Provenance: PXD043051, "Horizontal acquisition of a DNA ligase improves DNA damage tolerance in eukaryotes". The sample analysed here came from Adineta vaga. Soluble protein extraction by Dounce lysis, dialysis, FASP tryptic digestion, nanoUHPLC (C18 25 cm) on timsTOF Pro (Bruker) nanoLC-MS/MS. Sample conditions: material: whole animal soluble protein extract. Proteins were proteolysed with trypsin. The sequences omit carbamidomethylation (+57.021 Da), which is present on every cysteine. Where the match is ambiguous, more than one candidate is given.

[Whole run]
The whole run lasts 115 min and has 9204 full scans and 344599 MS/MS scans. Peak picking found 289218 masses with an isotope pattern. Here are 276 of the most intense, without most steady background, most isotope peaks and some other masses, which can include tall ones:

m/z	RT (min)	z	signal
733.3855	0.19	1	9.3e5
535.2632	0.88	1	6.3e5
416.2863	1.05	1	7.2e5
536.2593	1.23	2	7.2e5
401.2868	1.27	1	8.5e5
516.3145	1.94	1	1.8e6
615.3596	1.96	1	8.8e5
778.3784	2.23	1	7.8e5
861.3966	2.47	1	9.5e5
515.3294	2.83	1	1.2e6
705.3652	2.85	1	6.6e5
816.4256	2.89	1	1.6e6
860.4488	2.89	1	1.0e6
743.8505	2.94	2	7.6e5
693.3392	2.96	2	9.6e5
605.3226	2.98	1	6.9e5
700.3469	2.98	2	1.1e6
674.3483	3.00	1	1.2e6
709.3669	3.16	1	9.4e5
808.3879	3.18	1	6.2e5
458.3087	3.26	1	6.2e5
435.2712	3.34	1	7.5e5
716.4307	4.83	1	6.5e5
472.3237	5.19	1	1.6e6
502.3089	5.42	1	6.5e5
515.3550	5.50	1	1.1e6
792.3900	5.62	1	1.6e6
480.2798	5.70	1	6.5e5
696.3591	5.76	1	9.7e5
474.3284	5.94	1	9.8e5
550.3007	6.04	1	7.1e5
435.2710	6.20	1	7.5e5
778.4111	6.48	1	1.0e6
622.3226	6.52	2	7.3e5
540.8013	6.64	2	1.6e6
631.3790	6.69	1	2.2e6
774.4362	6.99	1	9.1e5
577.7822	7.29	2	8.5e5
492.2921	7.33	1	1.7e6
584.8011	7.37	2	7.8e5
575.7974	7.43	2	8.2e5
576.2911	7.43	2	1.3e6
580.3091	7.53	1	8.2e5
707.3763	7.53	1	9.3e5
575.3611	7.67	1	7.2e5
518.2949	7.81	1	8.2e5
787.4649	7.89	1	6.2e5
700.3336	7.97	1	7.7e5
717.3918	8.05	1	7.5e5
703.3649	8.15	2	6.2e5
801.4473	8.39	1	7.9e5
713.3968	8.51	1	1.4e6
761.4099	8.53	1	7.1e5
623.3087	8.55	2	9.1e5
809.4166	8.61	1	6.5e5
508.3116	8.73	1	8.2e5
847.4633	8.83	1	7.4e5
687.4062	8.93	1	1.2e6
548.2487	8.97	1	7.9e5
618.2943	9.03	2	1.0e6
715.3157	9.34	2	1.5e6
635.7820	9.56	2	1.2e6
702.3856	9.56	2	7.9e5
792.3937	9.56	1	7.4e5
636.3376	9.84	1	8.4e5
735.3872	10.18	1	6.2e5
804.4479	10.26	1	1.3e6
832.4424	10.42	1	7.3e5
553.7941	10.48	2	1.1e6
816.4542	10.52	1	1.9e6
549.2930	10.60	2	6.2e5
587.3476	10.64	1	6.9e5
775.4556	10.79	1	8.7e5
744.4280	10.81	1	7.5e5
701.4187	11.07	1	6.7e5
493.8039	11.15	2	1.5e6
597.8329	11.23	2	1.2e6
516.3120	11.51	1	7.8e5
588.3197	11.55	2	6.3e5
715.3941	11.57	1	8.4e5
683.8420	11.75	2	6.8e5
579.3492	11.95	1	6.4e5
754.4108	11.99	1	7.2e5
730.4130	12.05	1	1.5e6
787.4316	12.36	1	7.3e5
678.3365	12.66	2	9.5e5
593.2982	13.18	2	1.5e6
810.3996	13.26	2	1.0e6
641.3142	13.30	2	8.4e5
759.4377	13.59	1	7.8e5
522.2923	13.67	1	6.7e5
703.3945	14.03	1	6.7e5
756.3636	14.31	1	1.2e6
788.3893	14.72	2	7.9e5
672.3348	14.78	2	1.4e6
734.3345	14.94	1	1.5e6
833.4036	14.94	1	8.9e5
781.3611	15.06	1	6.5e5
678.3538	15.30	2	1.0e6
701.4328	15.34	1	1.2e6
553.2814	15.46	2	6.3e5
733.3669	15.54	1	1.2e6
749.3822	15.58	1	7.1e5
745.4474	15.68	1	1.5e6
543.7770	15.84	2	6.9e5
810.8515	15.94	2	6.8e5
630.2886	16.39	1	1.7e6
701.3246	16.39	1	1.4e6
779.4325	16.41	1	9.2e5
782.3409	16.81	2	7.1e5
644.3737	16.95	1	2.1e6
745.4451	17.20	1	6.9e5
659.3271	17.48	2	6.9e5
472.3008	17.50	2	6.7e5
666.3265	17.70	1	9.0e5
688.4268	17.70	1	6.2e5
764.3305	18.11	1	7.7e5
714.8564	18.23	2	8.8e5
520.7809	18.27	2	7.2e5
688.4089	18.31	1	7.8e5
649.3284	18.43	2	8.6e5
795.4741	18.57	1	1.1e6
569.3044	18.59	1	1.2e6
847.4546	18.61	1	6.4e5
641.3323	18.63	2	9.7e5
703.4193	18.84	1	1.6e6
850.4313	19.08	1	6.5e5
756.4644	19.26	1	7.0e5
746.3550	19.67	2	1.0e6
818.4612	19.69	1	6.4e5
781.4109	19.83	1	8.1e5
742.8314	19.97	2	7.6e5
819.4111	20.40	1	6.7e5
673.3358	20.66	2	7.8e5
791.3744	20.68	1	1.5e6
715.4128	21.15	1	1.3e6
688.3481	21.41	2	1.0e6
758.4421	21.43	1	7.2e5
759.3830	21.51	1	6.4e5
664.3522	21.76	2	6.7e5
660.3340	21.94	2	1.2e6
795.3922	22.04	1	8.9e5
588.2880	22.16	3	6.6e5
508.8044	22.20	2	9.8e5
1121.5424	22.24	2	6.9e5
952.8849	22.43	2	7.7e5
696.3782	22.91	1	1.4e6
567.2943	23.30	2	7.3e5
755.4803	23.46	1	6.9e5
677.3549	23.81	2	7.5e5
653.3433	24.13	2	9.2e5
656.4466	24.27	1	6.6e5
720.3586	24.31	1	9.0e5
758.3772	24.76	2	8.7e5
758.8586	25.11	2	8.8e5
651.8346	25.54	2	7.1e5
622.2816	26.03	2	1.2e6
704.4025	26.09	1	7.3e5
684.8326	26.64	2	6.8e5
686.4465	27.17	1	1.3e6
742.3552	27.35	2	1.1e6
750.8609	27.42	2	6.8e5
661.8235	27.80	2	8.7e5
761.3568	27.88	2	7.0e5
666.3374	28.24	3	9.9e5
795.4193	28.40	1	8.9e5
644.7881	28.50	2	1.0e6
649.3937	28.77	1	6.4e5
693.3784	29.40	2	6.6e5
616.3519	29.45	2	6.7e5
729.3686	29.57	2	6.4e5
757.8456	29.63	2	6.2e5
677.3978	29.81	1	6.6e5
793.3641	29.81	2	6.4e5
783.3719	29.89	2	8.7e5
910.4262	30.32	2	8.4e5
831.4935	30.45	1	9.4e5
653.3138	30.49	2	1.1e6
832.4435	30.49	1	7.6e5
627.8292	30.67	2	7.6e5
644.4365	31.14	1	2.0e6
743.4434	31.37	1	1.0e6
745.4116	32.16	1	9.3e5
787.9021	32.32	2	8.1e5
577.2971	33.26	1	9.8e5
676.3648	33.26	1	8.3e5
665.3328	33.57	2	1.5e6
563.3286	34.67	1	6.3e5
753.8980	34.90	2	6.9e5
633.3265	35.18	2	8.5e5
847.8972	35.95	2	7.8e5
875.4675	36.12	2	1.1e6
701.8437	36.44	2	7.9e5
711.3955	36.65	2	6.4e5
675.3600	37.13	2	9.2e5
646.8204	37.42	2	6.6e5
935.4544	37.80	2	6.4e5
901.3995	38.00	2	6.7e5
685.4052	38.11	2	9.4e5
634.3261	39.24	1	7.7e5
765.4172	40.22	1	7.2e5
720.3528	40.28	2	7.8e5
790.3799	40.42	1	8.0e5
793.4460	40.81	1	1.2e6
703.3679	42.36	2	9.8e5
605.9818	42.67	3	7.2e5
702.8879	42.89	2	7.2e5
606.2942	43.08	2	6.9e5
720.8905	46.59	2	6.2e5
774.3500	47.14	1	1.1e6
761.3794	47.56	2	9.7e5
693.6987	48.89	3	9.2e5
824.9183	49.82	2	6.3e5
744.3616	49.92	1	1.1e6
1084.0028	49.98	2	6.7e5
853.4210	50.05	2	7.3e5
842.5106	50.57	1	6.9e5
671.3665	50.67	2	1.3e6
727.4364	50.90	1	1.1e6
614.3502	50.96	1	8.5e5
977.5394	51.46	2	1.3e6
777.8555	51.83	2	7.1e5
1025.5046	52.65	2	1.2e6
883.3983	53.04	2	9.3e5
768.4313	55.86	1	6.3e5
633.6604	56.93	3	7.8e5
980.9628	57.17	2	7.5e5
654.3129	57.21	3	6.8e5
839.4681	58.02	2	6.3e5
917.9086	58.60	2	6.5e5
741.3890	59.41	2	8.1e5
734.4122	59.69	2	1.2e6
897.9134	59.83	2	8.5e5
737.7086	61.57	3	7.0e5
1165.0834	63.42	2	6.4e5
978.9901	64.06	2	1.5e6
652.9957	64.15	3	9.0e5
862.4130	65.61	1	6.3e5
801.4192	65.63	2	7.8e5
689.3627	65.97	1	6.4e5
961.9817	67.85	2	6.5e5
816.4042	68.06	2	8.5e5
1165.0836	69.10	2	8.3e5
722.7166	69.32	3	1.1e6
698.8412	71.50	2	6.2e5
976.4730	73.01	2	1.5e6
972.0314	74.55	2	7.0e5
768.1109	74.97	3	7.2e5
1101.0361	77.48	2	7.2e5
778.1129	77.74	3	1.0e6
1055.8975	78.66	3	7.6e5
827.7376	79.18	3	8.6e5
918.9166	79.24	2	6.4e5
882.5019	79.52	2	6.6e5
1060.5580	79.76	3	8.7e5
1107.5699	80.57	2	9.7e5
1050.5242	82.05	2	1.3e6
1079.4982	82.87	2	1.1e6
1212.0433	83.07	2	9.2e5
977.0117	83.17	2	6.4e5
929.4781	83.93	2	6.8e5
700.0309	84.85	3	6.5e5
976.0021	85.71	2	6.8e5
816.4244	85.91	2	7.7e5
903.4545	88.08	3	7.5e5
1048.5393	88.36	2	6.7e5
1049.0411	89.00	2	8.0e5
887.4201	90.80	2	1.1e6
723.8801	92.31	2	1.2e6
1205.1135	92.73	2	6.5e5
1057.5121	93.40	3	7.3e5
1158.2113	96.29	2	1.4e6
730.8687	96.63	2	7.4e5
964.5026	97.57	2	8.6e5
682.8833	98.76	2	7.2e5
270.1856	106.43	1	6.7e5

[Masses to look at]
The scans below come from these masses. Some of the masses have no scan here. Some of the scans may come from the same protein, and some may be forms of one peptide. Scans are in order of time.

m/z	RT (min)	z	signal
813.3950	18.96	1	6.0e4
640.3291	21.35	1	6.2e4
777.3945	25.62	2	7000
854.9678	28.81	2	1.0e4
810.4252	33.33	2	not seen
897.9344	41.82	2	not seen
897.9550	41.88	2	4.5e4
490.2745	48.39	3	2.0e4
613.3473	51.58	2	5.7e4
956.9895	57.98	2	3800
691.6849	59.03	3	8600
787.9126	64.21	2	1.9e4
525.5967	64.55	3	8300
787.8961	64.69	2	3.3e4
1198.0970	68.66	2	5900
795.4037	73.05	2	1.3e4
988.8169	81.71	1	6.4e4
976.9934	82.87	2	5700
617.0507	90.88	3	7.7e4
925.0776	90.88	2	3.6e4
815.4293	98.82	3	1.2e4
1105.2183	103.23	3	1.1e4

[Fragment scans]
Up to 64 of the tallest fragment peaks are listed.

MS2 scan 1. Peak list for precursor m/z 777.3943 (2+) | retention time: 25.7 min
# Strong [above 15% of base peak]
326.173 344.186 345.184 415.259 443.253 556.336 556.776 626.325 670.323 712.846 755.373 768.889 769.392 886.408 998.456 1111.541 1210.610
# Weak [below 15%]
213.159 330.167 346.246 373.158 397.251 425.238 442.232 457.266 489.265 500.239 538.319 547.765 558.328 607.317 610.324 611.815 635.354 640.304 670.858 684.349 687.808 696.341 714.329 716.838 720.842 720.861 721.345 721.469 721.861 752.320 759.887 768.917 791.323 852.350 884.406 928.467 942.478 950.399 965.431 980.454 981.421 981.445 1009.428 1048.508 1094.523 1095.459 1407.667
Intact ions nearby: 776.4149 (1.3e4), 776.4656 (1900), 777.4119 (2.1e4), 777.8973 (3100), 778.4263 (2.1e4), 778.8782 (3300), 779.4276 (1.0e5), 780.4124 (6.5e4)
Fragment ions:
- 330.167: b3
- 415.259: a4
- 425.238: b4-H2O
- 443.253: b4
- 489.265: y4
- 538.319: b5-H2O
- 547.765: y9-NH3++
- 556.336: b5
- 626.325: y5
- 670.323: y11++
- 720.861: y12++
- 755.373: y6
- 768.889: prec-NH3++
- 769.392: prec-NH3++ isotope
- 884.406: y7
- 928.467: b8
- 980.454: y8-H2O
- 981.421: y8-NH3
- 998.456: y8
- 1048.508: b9-NH3
- 1094.523: y9-NH3
- 1111.541: y9
- 1407.667: b12
Proposed peptide: LTDIINQ(deam)EHENVK (0.98)

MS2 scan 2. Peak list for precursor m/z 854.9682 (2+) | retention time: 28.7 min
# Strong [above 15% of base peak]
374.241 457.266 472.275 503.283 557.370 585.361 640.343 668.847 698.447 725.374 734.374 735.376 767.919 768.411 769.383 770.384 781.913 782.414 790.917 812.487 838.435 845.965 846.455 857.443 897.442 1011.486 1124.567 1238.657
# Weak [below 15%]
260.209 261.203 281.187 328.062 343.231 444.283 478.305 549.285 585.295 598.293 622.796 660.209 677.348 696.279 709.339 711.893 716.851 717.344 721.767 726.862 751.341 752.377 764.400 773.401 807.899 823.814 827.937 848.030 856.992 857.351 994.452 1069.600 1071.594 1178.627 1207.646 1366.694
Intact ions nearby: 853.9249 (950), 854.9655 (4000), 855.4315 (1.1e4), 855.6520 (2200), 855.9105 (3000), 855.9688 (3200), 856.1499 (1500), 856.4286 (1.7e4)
Fragment ions: no ion series assigned
Proposed peptide: no confident match

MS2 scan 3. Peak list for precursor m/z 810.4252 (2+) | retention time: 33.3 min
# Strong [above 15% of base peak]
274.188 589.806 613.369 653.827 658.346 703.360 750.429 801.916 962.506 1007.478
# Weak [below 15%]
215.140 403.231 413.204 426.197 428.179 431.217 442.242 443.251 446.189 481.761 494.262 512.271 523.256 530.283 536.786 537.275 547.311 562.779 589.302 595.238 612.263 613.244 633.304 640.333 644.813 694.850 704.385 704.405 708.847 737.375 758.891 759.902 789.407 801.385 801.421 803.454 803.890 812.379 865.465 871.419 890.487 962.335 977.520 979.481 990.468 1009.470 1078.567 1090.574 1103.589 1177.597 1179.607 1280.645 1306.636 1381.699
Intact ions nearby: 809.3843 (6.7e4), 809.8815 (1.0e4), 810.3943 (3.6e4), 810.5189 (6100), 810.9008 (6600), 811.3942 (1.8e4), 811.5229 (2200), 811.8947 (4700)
Fragment ions:
- 215.140: b2
- 274.188: y2
- 428.179: internal SQPD
- 443.251: b4
- 481.761: y8++
- 512.271: b5-H2O
- 530.283: b5
- 536.786: y9-H2O++
- 537.275: y9-NH3++
- 589.302: y10++
- 589.806: y10++ isotope
- 613.369: y5
- 640.333: b6-H2O
- 644.813: y11-H2O++
- 653.827: y11++
- 658.346: b6
- 694.850: y12-NH3++
- 703.360: y12++
- 737.375: b7-H2O
- 750.429: y6
- 759.902: y13++
- 801.421: prec-H2O++
- 801.916: prec-NH3++
- 865.465: y7
- 962.506: y8
- 979.481: a9
- 990.468: b9-NH3
- 1007.478: b9
- 1090.574: y9
- 1177.597: y10
- 1306.636: y11
Proposed peptide: TLVESQPDHPVE(me)VR (0.50)

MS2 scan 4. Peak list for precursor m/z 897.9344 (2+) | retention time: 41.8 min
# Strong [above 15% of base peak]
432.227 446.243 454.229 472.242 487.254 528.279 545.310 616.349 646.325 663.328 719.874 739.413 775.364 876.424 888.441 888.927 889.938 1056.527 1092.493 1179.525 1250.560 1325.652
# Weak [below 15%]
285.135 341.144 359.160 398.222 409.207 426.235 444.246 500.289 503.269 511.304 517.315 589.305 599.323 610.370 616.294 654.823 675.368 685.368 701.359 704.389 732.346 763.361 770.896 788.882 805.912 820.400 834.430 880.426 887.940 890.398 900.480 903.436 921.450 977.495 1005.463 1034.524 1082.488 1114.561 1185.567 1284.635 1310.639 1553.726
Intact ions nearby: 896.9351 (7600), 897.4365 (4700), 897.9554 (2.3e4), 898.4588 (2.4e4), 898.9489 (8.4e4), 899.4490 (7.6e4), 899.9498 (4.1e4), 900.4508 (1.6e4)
Fragment ions: no ion series assigned
Proposed peptide: none found

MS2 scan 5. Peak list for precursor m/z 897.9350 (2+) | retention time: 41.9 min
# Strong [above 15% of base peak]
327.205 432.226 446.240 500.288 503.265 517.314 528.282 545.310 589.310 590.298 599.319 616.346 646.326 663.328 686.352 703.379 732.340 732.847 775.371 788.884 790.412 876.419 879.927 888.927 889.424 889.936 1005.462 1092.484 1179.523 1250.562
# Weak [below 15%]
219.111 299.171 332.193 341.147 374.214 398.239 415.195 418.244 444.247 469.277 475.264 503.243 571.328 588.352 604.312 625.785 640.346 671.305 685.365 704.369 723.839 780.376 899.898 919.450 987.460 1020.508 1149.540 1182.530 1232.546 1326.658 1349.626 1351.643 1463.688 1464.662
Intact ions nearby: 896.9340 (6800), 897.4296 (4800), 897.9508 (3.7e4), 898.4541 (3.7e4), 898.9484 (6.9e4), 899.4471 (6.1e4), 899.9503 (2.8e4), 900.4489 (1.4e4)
Fragment ions: no ion series assigned
Proposed peptide: none found

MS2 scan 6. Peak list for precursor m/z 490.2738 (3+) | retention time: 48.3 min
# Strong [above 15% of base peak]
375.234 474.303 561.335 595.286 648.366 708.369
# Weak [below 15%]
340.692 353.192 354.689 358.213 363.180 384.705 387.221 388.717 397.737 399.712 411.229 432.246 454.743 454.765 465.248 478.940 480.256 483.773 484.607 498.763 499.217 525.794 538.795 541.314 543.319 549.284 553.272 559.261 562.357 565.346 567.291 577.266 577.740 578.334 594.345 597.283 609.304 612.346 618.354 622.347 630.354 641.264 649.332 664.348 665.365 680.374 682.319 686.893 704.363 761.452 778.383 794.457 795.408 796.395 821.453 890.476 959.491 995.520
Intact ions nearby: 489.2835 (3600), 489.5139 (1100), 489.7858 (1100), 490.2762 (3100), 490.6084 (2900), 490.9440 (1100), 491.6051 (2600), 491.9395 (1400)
Fragment ions:
- 353.192: a3
- 354.689: b6++
- 358.213: y3-NH3
- 363.180: b3-H2O
- 375.234: y3
- 387.221: internal LSSV
- 411.229: b7++
- 454.743: b8++
- 465.248: internal HVDL
- 474.303: y4
- 480.256: b4
- 538.795: b10-H2O++
- 543.319: y5-H2O
- 561.335: y5
- 567.291: a5
- 577.266: b5-H2O
- 595.286: b5
- 630.354: y6-H2O
- 648.366: y6
- 680.374: a6
- 708.369: b6
- 761.452: y7
- 821.453: b7
- 890.476: b8-H2O
- 995.520: b9
Proposed peptide: DKHVDLLSSVISR (0.99)

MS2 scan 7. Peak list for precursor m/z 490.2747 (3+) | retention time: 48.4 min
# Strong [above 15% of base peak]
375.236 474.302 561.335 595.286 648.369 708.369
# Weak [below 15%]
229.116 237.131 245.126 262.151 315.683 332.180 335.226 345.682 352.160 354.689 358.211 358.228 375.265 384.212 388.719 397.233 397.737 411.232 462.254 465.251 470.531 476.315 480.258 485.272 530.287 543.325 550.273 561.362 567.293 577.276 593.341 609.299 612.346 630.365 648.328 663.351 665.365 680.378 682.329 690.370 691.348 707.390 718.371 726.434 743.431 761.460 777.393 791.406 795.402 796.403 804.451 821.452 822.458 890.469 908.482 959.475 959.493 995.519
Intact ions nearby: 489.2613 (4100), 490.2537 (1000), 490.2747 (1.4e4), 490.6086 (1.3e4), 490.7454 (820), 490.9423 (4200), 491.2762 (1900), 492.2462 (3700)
Same precursor as scan 6 and at about the same time. Shared peaks include that scan's b7, b7++, b9, y3, y4, y5, y6 and y7.
Fragment ions:
- 245.126: y2-NH3
- 262.151: y2
- 315.683: y6-H2O++
- 345.682: b6-H2O++
- 352.160: internal HVD
- 354.689: b6++
- 358.211: y3-NH3
- 375.236: y3
- 411.232: b7++
- 474.302: y4
- 480.258: b4
- 543.325: y5-H2O
- 561.335: y5
- 567.293: a5
- 577.276: b5-H2O
- 595.286: b5
- 630.365: y6-H2O
- 648.369: y6
- 680.378: a6
- 691.348: b6-NH3
- 708.369: b6
- 761.460: y7
- 821.452: b7
- 890.469: b8-H2O
- 908.482: b8
- 995.519: b9
Proposed peptide: DKHVDLLSSVISR (0.99)

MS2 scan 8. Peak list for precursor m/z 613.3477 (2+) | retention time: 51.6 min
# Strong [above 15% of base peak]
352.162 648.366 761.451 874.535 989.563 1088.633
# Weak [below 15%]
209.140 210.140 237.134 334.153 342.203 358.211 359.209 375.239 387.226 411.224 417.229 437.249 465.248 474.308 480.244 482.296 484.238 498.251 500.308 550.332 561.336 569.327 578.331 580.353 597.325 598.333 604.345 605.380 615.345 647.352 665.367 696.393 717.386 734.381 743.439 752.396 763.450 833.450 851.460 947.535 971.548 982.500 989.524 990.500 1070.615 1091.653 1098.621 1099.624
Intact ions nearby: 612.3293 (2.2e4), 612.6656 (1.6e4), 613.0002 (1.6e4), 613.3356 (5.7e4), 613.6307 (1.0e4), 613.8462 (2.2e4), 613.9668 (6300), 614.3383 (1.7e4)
Against scan 6, the neutral mass is about 243.12 Da lighter. Shared peaks include that scan's y3, y4, y5, y6 and y7. Shifted by that mass: that scan's b4 to 237.134 (b2 here), b5 to 352.162 (b3 here), b6 to 465.248 (b4 here), b7 to 578.331 (b5 here), b9 to 752.396 (b7 here).
Fragment ions:
- 209.140: a2
- 237.134: b2
- 334.153: b3-H2O
- 342.203: internal DLL
- 352.162: b3
- 358.211: y3-NH3
- 375.239: y3
- 387.226: internal LSSV
- 417.229: b8-H2O++
- 437.249: a4
- 465.248: b4
- 474.308: y4
- 550.332: a5
- 561.336: y5
- 578.331: b5
- 604.345: prec-H2O++
- 647.352: b6-H2O
- 648.366: y6
- 665.367: b6
- 734.381: b7-H2O
- 743.439: y7-H2O
- 752.396: b7
- 761.451: y7
- 833.450: b8-H2O
- 851.460: b8
- 874.535: y8
- 971.548: y9-H2O
- 989.563: y9
- 1070.615: y10-H2O
- 1088.633: y10
Proposed peptide: HVDLLSSVISR (0.99)

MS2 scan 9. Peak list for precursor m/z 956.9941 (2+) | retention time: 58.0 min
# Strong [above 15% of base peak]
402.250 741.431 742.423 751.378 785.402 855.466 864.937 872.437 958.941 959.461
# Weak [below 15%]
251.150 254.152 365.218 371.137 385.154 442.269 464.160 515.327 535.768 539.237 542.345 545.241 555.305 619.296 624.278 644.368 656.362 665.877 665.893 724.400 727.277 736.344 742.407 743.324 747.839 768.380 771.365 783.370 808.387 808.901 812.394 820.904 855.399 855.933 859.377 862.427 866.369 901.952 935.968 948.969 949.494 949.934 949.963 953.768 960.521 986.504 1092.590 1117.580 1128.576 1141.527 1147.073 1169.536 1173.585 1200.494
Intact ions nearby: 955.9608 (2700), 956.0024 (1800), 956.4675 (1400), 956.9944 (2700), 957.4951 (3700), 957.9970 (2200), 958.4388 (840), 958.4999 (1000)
Fragment ions:
- 402.250: y3
- 515.327: y4
- 644.368: y5
- 656.362: b6
- 724.400: y6-NH3
- 741.431: y6
- 768.380: b7-NH3
- 785.402: b7
- 808.387: y13++
- 855.399: b8-NH3
- 855.466: y7
- 855.933: y14-H2O++
- 864.937: y14++
- 872.437: b8
- 1128.576: y9
Proposed peptide: AILDKDESWNPELINR (0.90); AIIDKDESWNPELINR (0.10)
Leucine and isoleucine cannot be told apart here.

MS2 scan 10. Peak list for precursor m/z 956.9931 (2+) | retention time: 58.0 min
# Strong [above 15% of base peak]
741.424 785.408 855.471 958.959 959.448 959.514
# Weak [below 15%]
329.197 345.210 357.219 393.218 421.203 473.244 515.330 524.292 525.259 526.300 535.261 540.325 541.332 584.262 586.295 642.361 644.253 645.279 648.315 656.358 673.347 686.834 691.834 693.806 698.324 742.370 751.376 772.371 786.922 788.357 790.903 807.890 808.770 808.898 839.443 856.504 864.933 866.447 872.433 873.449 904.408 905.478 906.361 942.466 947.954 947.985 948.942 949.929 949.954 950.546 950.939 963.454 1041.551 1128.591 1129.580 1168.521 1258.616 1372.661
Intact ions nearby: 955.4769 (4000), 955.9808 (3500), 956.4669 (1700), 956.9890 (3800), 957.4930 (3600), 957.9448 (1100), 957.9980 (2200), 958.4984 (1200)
Same precursor as scan 9 and at about the same time. The peaks in common include that scan's b6, b7, b8, y4, y6, y7, y9 and y14++.
Fragment ions:
- 515.330: y4
- 541.332: b5
- 656.358: b6
- 686.834: y11++
- 741.424: y6
- 742.370: y12-NH3++
- 785.408: b7
- 855.471: y7
- 864.933: y14++
- 872.433: b8
- 947.985: prec-H2O++
- 1041.551: y8
- 1128.591: y9
- 1372.661: y11
Proposed peptide: AILDKDESWNPELINR (0.90); AIIDKDESWNPELINR (0.10)
Leucine and isoleucine cannot be told apart here.

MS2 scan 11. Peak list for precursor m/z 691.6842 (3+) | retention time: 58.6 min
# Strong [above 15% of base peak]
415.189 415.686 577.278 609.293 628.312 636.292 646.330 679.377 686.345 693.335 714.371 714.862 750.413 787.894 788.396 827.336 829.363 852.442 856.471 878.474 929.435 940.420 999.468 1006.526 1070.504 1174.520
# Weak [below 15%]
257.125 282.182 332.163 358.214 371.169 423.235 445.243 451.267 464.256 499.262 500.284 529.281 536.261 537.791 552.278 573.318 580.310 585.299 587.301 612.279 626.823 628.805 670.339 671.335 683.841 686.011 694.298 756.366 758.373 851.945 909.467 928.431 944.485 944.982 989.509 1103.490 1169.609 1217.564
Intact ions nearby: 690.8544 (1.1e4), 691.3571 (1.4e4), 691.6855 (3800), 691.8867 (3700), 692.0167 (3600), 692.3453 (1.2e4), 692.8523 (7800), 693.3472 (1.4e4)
Fragment ions:
- 257.125: b3
- 358.214: internal FPL
- 371.169: b4
- 415.189: y6++
- 499.262: b5
- 529.281: b10-NH3++
- 537.791: b10++
- 573.318: b11++
- 577.278: y4
- 609.293: y10++
- 628.312: b6-H2O
- 646.330: b6
- 686.011: prec-NH3+++
- 686.345: prec-NH3+++ isotope
- 714.371: y12++
- 787.894: y13++
- 788.396: y13++ isotope
- 829.363: y6
- 851.945: y14++
- 852.442: y14++ isotope
- 856.471: b8
- 928.431: y7
- 944.485: y16++
- 944.982: y16++ isotope
- 999.468: y8
- 1070.504: y9
- 1217.564: y10
Proposed peptide: GQANKFPLFAAVHDICER (0.99)

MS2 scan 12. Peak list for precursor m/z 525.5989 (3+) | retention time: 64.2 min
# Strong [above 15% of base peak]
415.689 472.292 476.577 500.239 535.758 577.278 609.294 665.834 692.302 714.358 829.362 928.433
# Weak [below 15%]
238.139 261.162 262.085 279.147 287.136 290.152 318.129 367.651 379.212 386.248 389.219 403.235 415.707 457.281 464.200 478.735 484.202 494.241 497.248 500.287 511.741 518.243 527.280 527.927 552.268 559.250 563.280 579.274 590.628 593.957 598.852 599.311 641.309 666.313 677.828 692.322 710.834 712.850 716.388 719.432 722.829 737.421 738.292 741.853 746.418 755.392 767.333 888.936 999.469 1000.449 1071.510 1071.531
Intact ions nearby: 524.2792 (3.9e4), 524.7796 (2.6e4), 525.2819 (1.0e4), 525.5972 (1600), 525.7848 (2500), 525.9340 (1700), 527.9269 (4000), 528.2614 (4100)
Against scan 11, the neutral mass is about 498.26 Da lighter. Shared peaks include that scan's y4, y6, y7, y8, y10++ and y12++.
Fragment ions:
- 261.162: internal LF
- 287.136: y2-NH3
- 290.152: internal FAA
- 379.212: internal AAVH
- 389.219: internal FAAV
- 403.235: internal LFAA
- 464.200: y3
- 476.577: y12+++
- 500.239: y8++
- 500.287: internal PLFAA
- 535.758: y9++
- 577.278: y4
- 609.294: y10++
- 665.834: y11++
- 692.302: y5
- 714.358: y12++
- 746.418: b7
- 829.362: y6
- 928.433: y7
- 999.469: y8
Proposed peptide: FPLFAAVHDICER (0.99)

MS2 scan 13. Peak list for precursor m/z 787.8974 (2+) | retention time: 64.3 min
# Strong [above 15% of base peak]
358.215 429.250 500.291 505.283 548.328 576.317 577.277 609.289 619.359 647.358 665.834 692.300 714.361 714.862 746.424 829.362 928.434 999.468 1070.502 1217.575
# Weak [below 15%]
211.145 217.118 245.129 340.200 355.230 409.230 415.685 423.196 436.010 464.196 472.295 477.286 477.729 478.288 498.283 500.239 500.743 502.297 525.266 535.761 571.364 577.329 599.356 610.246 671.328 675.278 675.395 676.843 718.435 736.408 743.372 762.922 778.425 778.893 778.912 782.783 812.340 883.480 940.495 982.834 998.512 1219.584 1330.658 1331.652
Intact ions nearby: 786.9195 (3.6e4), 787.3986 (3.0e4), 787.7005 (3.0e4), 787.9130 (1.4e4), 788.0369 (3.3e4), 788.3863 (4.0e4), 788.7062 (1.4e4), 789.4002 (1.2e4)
Same neutral mass as scan 12, at another charge and at about the same time. Recurring here: that scan's y6, y7, y8, y8++, y9++, y10++, y11++ and y12++.
Fragment ions:
- 211.145: internal PL
- 245.129: b2
- 340.200: b3-H2O
- 358.215: b3
- 429.250: internal PLFA
- 464.196: y3
- 477.286: a4
- 500.239: y8++
- 500.291: internal PLFAA
- 500.743: y8++ isotope
- 505.283: b4
- 535.761: y9++
- 548.328: a5
- 576.317: b5
- 577.277: y4
- 599.356: internal PLFAAV
- 609.289: y10++
- 619.359: a6
- 647.358: b6
- 665.834: y11++
- 675.278: y5-NH3
- 692.300: y5
- 714.361: y12++
- 714.862: y12++ isotope
- 718.435: a7
- 746.424: b7
- 778.893: prec-H2O++
- 812.340: y6-NH3
- 829.362: y6
- 883.480: b8
- 928.434: y7
- 998.512: b9
- 999.468: y8
- 1070.502: y9
- 1217.575: y10
- 1330.658: y11
- 1331.652: y11 isotope
Proposed peptide: FPLFAAVHDICER (0.99)

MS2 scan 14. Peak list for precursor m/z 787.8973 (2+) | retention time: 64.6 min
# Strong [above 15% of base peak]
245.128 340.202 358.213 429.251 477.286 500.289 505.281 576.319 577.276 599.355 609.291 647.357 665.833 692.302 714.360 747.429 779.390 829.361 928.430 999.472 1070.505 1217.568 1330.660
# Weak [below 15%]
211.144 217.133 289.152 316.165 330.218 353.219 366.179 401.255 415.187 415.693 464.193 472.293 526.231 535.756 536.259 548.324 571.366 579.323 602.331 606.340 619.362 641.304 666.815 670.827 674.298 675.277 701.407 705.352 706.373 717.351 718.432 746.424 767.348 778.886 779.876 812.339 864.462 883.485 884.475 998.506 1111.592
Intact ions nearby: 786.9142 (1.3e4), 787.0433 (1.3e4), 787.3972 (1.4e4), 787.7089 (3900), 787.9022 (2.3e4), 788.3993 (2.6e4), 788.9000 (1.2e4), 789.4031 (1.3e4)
The same precursor as scan 13 and at about the same time. The peaks in common include that scan's y8, y9, y9++, y10, y10++, y11, y11++ and y12++.
Fragment ions:
- 211.144: internal PL
- 217.133: a2
- 245.128: b2
- 330.218: a3
- 340.202: b3-H2O
- 358.213: b3
- 366.179: internal HDI
- 415.187: y6++
- 429.251: internal PLFA
- 464.193: y3
- 477.286: a4
- 500.289: internal PLFAA
- 505.281: b4
- 535.756: y9++
- 536.259: y9++ isotope
- 548.324: a5
- 576.319: b5
- 577.276: y4
- 599.355: internal PLFAAV
- 609.291: y10++
- 619.362: a6
- 647.357: b6
- 665.833: y11++
- 674.298: y5-H2O
- 675.277: y5-NH3
- 692.302: y5
- 705.352: y12-H2O++
- 714.360: y12++
- 718.432: a7
- 746.424: b7
- 778.886: prec-H2O++
- 779.390: prec-H2O++ isotope
- 812.339: y6-NH3
- 829.361: y6
- 883.485: b8
- 928.430: y7
- 998.506: b9
- 999.472: y8
- 1070.505: y9
- 1111.592: b10
- 1217.568: y10
- 1330.660: y11
Proposed peptide: FPLFAAVHDICER (0.99)

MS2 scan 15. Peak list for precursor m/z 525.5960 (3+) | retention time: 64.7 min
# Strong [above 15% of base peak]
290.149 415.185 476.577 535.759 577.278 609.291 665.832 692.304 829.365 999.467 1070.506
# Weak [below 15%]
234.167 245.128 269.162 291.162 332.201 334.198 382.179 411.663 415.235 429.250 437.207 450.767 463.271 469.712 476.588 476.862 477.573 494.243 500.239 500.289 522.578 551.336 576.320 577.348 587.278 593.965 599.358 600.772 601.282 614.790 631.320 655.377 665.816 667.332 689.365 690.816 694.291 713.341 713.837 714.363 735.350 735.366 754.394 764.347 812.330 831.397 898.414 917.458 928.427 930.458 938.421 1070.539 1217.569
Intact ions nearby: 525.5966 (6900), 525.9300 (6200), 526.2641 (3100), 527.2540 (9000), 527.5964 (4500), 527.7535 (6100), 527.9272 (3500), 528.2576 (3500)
The same precursor as scan 12 and at about the same time. Shared peaks include that scan's y7, y8, y8++, y9++, y10++, y11++, y12++ and y12+++.
Fragment ions:
- 245.128: b2
- 290.149: internal FAA
- 415.185: y6++
- 429.250: internal PLFA
- 476.577: y12+++
- 500.239: y8++
- 500.289: internal PLFAA
- 535.759: y9++
- 576.320: b5
- 577.278: y4
- 599.358: internal PLFAAV
- 600.772: y10-NH3++
- 609.291: y10++
- 665.832: y11++
- 692.304: y5
- 714.363: y12++
- 812.330: y6-NH3
- 829.365: y6
- 928.427: y7
- 999.467: y8
- 1070.506: y9
- 1217.569: y10
Proposed peptide: FPLFAAVHDICER (0.99)

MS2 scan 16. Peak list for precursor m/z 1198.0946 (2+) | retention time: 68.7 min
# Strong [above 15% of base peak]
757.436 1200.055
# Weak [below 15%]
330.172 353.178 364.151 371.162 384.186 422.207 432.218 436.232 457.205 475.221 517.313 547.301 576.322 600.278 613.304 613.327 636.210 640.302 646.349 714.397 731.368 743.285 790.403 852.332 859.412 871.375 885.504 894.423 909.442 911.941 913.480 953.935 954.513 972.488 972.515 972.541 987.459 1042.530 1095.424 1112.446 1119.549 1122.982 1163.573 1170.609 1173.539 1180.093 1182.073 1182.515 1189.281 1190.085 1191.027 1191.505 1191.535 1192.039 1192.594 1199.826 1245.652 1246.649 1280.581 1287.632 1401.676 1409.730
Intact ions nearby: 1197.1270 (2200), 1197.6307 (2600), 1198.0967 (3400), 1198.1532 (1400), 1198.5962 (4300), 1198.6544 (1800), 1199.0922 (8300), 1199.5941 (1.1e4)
Fragment ions:
- 371.162: b4-H2O
- 547.301: y4
- 731.368: b7
- 757.436: y6
- 859.412: b8
- 885.504: y7
- 954.513: y8-H2O
- 972.541: y8
- 987.459: b9
- 1245.652: y10
- 1246.649: y10 isotope
Proposed peptide: EATSTQLQQYCLSQPICIVR (0.90)

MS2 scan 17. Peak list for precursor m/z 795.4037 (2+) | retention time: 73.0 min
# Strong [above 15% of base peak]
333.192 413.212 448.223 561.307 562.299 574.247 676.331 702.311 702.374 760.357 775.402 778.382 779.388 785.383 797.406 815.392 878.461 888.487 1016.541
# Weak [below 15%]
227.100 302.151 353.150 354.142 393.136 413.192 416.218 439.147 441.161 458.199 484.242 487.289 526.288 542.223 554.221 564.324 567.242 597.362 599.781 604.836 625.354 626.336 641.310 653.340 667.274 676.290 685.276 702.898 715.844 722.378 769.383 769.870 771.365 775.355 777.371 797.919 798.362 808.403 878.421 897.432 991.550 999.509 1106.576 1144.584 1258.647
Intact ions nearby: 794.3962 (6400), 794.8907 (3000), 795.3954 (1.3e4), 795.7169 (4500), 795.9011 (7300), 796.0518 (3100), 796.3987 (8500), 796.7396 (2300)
Fragment ions:
- 227.100: b2-H2O
- 333.192: y2
- 448.223: y3
- 458.199: internal SNQQ
- 561.307: y4
- 574.247: b5
- 676.331: y5
- 685.276: b6-NH3
- 702.311: b6
- 775.402: y6
- 798.362: b7-NH3
- 815.392: b7
- 888.487: y7
- 897.432: b8-NH3
- 999.509: y8-NH3
- 1016.541: y8
- 1144.584: y9
- 1258.647: y10
Proposed peptide: (ac)-TTSNQQLVDLDWK (0.90)

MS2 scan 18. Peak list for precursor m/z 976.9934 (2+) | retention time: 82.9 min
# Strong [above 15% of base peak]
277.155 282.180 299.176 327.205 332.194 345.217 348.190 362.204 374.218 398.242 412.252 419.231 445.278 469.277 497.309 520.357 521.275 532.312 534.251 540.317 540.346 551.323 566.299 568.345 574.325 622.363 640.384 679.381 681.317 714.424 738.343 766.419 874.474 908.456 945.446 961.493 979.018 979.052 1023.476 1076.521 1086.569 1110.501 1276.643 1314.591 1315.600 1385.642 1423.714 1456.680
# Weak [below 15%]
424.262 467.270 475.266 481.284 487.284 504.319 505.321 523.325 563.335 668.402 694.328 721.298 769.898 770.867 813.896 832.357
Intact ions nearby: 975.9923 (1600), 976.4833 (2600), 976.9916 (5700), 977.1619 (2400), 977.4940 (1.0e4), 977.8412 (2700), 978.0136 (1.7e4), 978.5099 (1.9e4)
Fragment ions:
- 327.205: b3
- 362.204: y3
- 398.242: b4
- 497.309: b5
- 534.251: y5
- 551.323: b6-NH3
- 568.345: b6
- 622.363: b7-NH3
- 679.381: b8-NH3
- 681.317: y6
- 738.343: y7
- 813.896: y17++
- 908.456: y9
- 1023.476: y10
- 1110.501: y11
- 1314.591: y13
- 1315.600: y13 isotope
- 1385.642: y14
- 1456.680: y15
Proposed peptide: NIVAVAAGFSDGLGFGDNTK (0.99)

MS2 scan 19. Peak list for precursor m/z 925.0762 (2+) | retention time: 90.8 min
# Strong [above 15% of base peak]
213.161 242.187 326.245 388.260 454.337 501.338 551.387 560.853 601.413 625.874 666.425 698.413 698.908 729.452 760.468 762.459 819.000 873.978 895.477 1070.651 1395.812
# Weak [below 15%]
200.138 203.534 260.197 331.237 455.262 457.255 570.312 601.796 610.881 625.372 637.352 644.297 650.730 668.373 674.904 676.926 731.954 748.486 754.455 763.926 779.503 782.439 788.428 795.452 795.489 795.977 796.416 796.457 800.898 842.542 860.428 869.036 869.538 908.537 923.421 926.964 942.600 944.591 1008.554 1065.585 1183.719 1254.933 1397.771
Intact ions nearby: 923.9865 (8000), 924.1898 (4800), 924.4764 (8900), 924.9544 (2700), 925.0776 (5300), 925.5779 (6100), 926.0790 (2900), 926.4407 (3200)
Fragment ions:
- 213.161: b2
- 242.187: y2-H2O
- 260.197: y2
- 326.245: b3
- 331.237: y3
- 388.260: y4
- 454.337: b4
- 501.338: y5
- 551.387: b5
- 560.853: b10++
- 625.372: b11++
- 666.425: b6
- 674.904: b12++
- 698.413: y13++
- 729.452: y7
- 762.459: y14++
- 779.503: b7
- 795.489: b15++
- 819.000: y15++
- 842.542: y8
- 908.537: b8
- 1070.651: y10
- 1183.719: y11
- 1395.812: y13
Proposed peptide: IVIKPDIEVIEVLGALK (0.99)

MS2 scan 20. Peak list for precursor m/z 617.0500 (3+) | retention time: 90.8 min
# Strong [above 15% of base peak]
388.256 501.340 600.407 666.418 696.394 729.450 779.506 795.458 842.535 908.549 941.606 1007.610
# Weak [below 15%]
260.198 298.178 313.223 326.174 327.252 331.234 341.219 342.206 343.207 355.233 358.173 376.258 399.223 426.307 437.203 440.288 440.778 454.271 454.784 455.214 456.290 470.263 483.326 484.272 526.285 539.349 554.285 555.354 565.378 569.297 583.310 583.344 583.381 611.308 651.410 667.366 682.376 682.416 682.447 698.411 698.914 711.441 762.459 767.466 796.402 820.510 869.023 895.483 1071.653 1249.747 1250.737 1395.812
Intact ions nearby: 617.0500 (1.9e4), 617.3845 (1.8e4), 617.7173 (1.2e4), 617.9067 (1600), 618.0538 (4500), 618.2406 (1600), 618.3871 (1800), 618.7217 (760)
The same neutral mass as scan 19, in a different charge state and at about the same time. Recurring here: scan 19's y3, y4, y5, y7, y8, y13, y13++ and y14++.
Fragment ions:
- 260.198: y2
- 313.223: y3-H2O
- 326.174: internal PDI
- 331.234: y3
- 341.219: internal VLGA
- 355.233: internal LGAL
- 388.256: y4
- 399.223: internal EVLG
- 455.214: internal PDIE
- 501.340: y5
- 554.285: internal PDIEV
- 583.381: y6-NH3
- 600.407: y6
- 666.418: b6
- 667.366: internal PDIEVI
- 698.411: y13++
- 698.914: y13++ isotope
- 711.441: y7-H2O
- 729.450: y7
- 762.459: y14++
- 779.506: b7
- 842.535: y8
- 908.549: b8
- 941.606: y9
- 1007.610: b9
- 1249.747: b11
- 1395.812: y13
Proposed peptide: IVIKPDIEVIEVLGALK (0.99)

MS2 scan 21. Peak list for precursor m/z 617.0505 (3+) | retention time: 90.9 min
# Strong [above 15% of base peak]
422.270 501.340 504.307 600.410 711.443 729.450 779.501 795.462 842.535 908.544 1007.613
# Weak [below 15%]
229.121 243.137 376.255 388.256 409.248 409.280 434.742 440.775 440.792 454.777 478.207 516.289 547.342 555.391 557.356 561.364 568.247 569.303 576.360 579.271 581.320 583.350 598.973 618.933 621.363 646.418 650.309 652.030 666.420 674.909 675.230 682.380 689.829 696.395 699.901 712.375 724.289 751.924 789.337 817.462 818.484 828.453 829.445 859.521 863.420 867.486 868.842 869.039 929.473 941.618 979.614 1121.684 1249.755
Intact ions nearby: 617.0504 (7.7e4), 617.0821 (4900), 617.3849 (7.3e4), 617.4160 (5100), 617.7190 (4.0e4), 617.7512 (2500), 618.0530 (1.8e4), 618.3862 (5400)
The same precursor as scan 20 and at about the same time. Shared peaks include that scan's b7, b8, b9, y4, y5, y6, y7 and y8.
Fragment ions:
- 388.256: y4
- 454.777: b8++
- 501.340: y5
- 504.307: b9++
- 600.410: y6
- 666.420: b6
- 674.909: b12++
- 711.443: y7-H2O
- 729.450: y7
- 779.501: b7
- 842.535: y8
- 859.521: y16-H2O++
- 908.544: b8
- 979.614: a9
- 1007.613: b9
Proposed peptide: IVIKPDIEVIEVLGALK (0.99)

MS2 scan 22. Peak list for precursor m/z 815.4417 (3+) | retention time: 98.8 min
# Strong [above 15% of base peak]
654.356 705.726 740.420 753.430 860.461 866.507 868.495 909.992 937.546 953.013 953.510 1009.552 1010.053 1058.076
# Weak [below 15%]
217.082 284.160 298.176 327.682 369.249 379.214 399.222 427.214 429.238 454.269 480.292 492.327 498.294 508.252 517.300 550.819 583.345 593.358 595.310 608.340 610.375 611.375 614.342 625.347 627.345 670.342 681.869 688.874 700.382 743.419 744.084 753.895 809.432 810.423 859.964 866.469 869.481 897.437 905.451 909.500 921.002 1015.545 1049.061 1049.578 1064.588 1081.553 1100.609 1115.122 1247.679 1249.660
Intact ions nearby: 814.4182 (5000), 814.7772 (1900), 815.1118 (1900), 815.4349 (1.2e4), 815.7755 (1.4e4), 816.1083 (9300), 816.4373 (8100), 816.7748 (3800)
Fragment ions:
- 217.082: b2
- 298.176: internal PLS
- 327.682: y5++
- 399.222: a4
- 427.214: b4
- 498.294: internal PLSVT
- 508.252: internal HQLE
- 517.300: y4
- 550.819: y9++
- 611.375: internal PLSVTL
- 627.345: b6
- 654.356: y5
- 705.726: y18+++
- 743.419: y19+++
- 753.430: y6
- 809.432: y13++
- 859.964: y14++
- 866.507: y7
- 909.500: y15++
- 937.546: y8
- 953.013: y16++
- 953.510: y16++ isotope
- 1009.552: y17++
- 1010.053: y17++ isotope
- 1049.061: y18-H2O++
- 1049.578: y18-NH3++
- 1058.076: y18++
- 1100.609: y9
- 1247.679: y10
Proposed peptide: TDIPLSVTLEQFYALVHQLEK (0.99)

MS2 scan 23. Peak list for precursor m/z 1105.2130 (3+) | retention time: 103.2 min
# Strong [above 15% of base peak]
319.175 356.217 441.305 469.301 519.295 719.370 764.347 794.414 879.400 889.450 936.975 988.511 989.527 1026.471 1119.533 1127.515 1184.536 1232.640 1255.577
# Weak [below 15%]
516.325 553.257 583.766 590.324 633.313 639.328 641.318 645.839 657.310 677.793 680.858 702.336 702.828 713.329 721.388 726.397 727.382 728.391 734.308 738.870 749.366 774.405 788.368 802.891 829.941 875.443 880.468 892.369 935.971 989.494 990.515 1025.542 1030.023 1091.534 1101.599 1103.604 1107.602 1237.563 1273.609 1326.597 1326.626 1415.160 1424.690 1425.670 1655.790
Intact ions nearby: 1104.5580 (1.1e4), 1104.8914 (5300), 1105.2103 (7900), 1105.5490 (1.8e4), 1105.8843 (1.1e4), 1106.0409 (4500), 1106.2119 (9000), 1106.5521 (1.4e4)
Fragment ions:
- 319.175: y3
- 356.217: b3
- 441.305: a4
- 469.301: b4
- 519.295: y5
- 583.766: y11-H2O++
- 590.324: y6
- 702.336: y7-NH3
- 719.370: y7
- 726.397: b6
- 764.347: internal PCYVLM
- 879.400: y8
- 889.450: b7
- 988.511: b8
- 1026.471: y9
- 1101.599: b9
- 1127.515: y10
- 1184.536: y11
- 1232.640: b10
- 1237.563: y12-H2O
- 1255.577: y12
- 1326.597: y13
- 1425.670: y14
- 1655.790: y16
Proposed peptide: LLEIPCYVLMGANIATEVAAGTFCEATVGSR (0.99)

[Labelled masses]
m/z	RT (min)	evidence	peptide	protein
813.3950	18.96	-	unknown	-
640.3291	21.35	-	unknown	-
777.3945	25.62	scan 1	LTDIINQ(deam)EHENVK	a variant or close relative of Glycerol-3-phosphate dehydrogenase [NAD(+)] (A0A813S0G9)
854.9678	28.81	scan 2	unknown	-
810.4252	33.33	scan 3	TLVESQPDHPVE(me)VR (only a guess)	JmjC domain-containing protein (A0A815XQG6), if the peptide is right
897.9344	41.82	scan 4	unknown	-
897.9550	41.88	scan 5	unknown	-
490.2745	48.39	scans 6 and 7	DKHVDLLSSVISR	a variant or close relative of Glycerol-3-phosphate dehydrogenase [NAD(+)] (A0A813S0G9)
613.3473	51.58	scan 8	HVDLLSSVISR	a variant or close relative of Glycerol-3-phosphate dehydrogenase [NAD(+)] (A0A813S0G9)
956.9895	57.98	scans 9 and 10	AILDKDESWNPELINR	JmjC domain-containing protein (A0A815XQG6)
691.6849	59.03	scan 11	GQANKFPLFAAVHDICER	a variant or close relative of Glycerol-3-phosphate dehydrogenase [NAD(+)] (A0A813S0G9)
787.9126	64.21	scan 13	FPLFAAVHDICER	a variant or close relative of Glycerol-3-phosphate dehydrogenase [NAD(+)] (A0A813S0G9)
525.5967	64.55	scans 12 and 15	FPLFAAVHDICER	a variant or close relative of Glycerol-3-phosphate dehydrogenase [NAD(+)] (A0A813S0G9)
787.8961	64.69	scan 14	FPLFAAVHDICER	a variant or close relative of Glycerol-3-phosphate dehydrogenase [NAD(+)] (A0A813S0G9)
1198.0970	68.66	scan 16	EATSTQLQQYCLSQPICIVR	a variant or close relative of JmjC domain-containing protein (A0A815XQG6)
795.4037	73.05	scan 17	(ac)-TTSNQQLVDLDWK	COMM domain-containing protein (A0A815DIB9)
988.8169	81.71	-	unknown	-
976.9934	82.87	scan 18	NIVAVAAGFSDGLGFGDNTK	a variant or close relative of Glycerol-3-phosphate dehydrogenase [NAD(+)] (A0A813S0G9)
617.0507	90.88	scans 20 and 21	IVIKPDIEVIEVLGALK	a variant or close relative of Glycerol-3-phosphate dehydrogenase [NAD(+)] (A0A813S0G9)
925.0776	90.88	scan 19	IVIKPDIEVIEVLGALK	a variant or close relative of Glycerol-3-phosphate dehydrogenase [NAD(+)] (A0A813S0G9)
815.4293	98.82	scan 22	TDIPLSVTLEQFYALVHQLEK	COMM domain-containing protein (A0A815DIB9)
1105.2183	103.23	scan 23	LLEIPCYVLMGANIATEVAAGTFCEATVGSR	a variant or close relative of Glycerol-3-phosphate dehydrogenase [NAD(+)] (A0A813S0G9)

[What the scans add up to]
- Scans 1, 6, 7, 8, 11, 12, 13, 14, 15, 18, 19, 20, 21 and 23: 8 peptides of Glycerol-3-phosphate dehydrogenase [NAD(+)] (XAT740_LOCUS2355, A0A813S0G9, Adineta ricciae) or of its close relatives.
- Scans 9, 10 and 16: 2 peptides of JmjC domain-containing protein (XAT740_LOCUS43562, A0A815XQG6, Adineta ricciae) or of its close relatives. Scan 3 may belong here too.
- Scans 17 and 22: 2 peptides of COMM domain-containing protein (EDS130_LOCUS30479, A0A815DIB9, Adineta ricciae). These scans cover residues 2-14 and 48-68 of its 77 residues.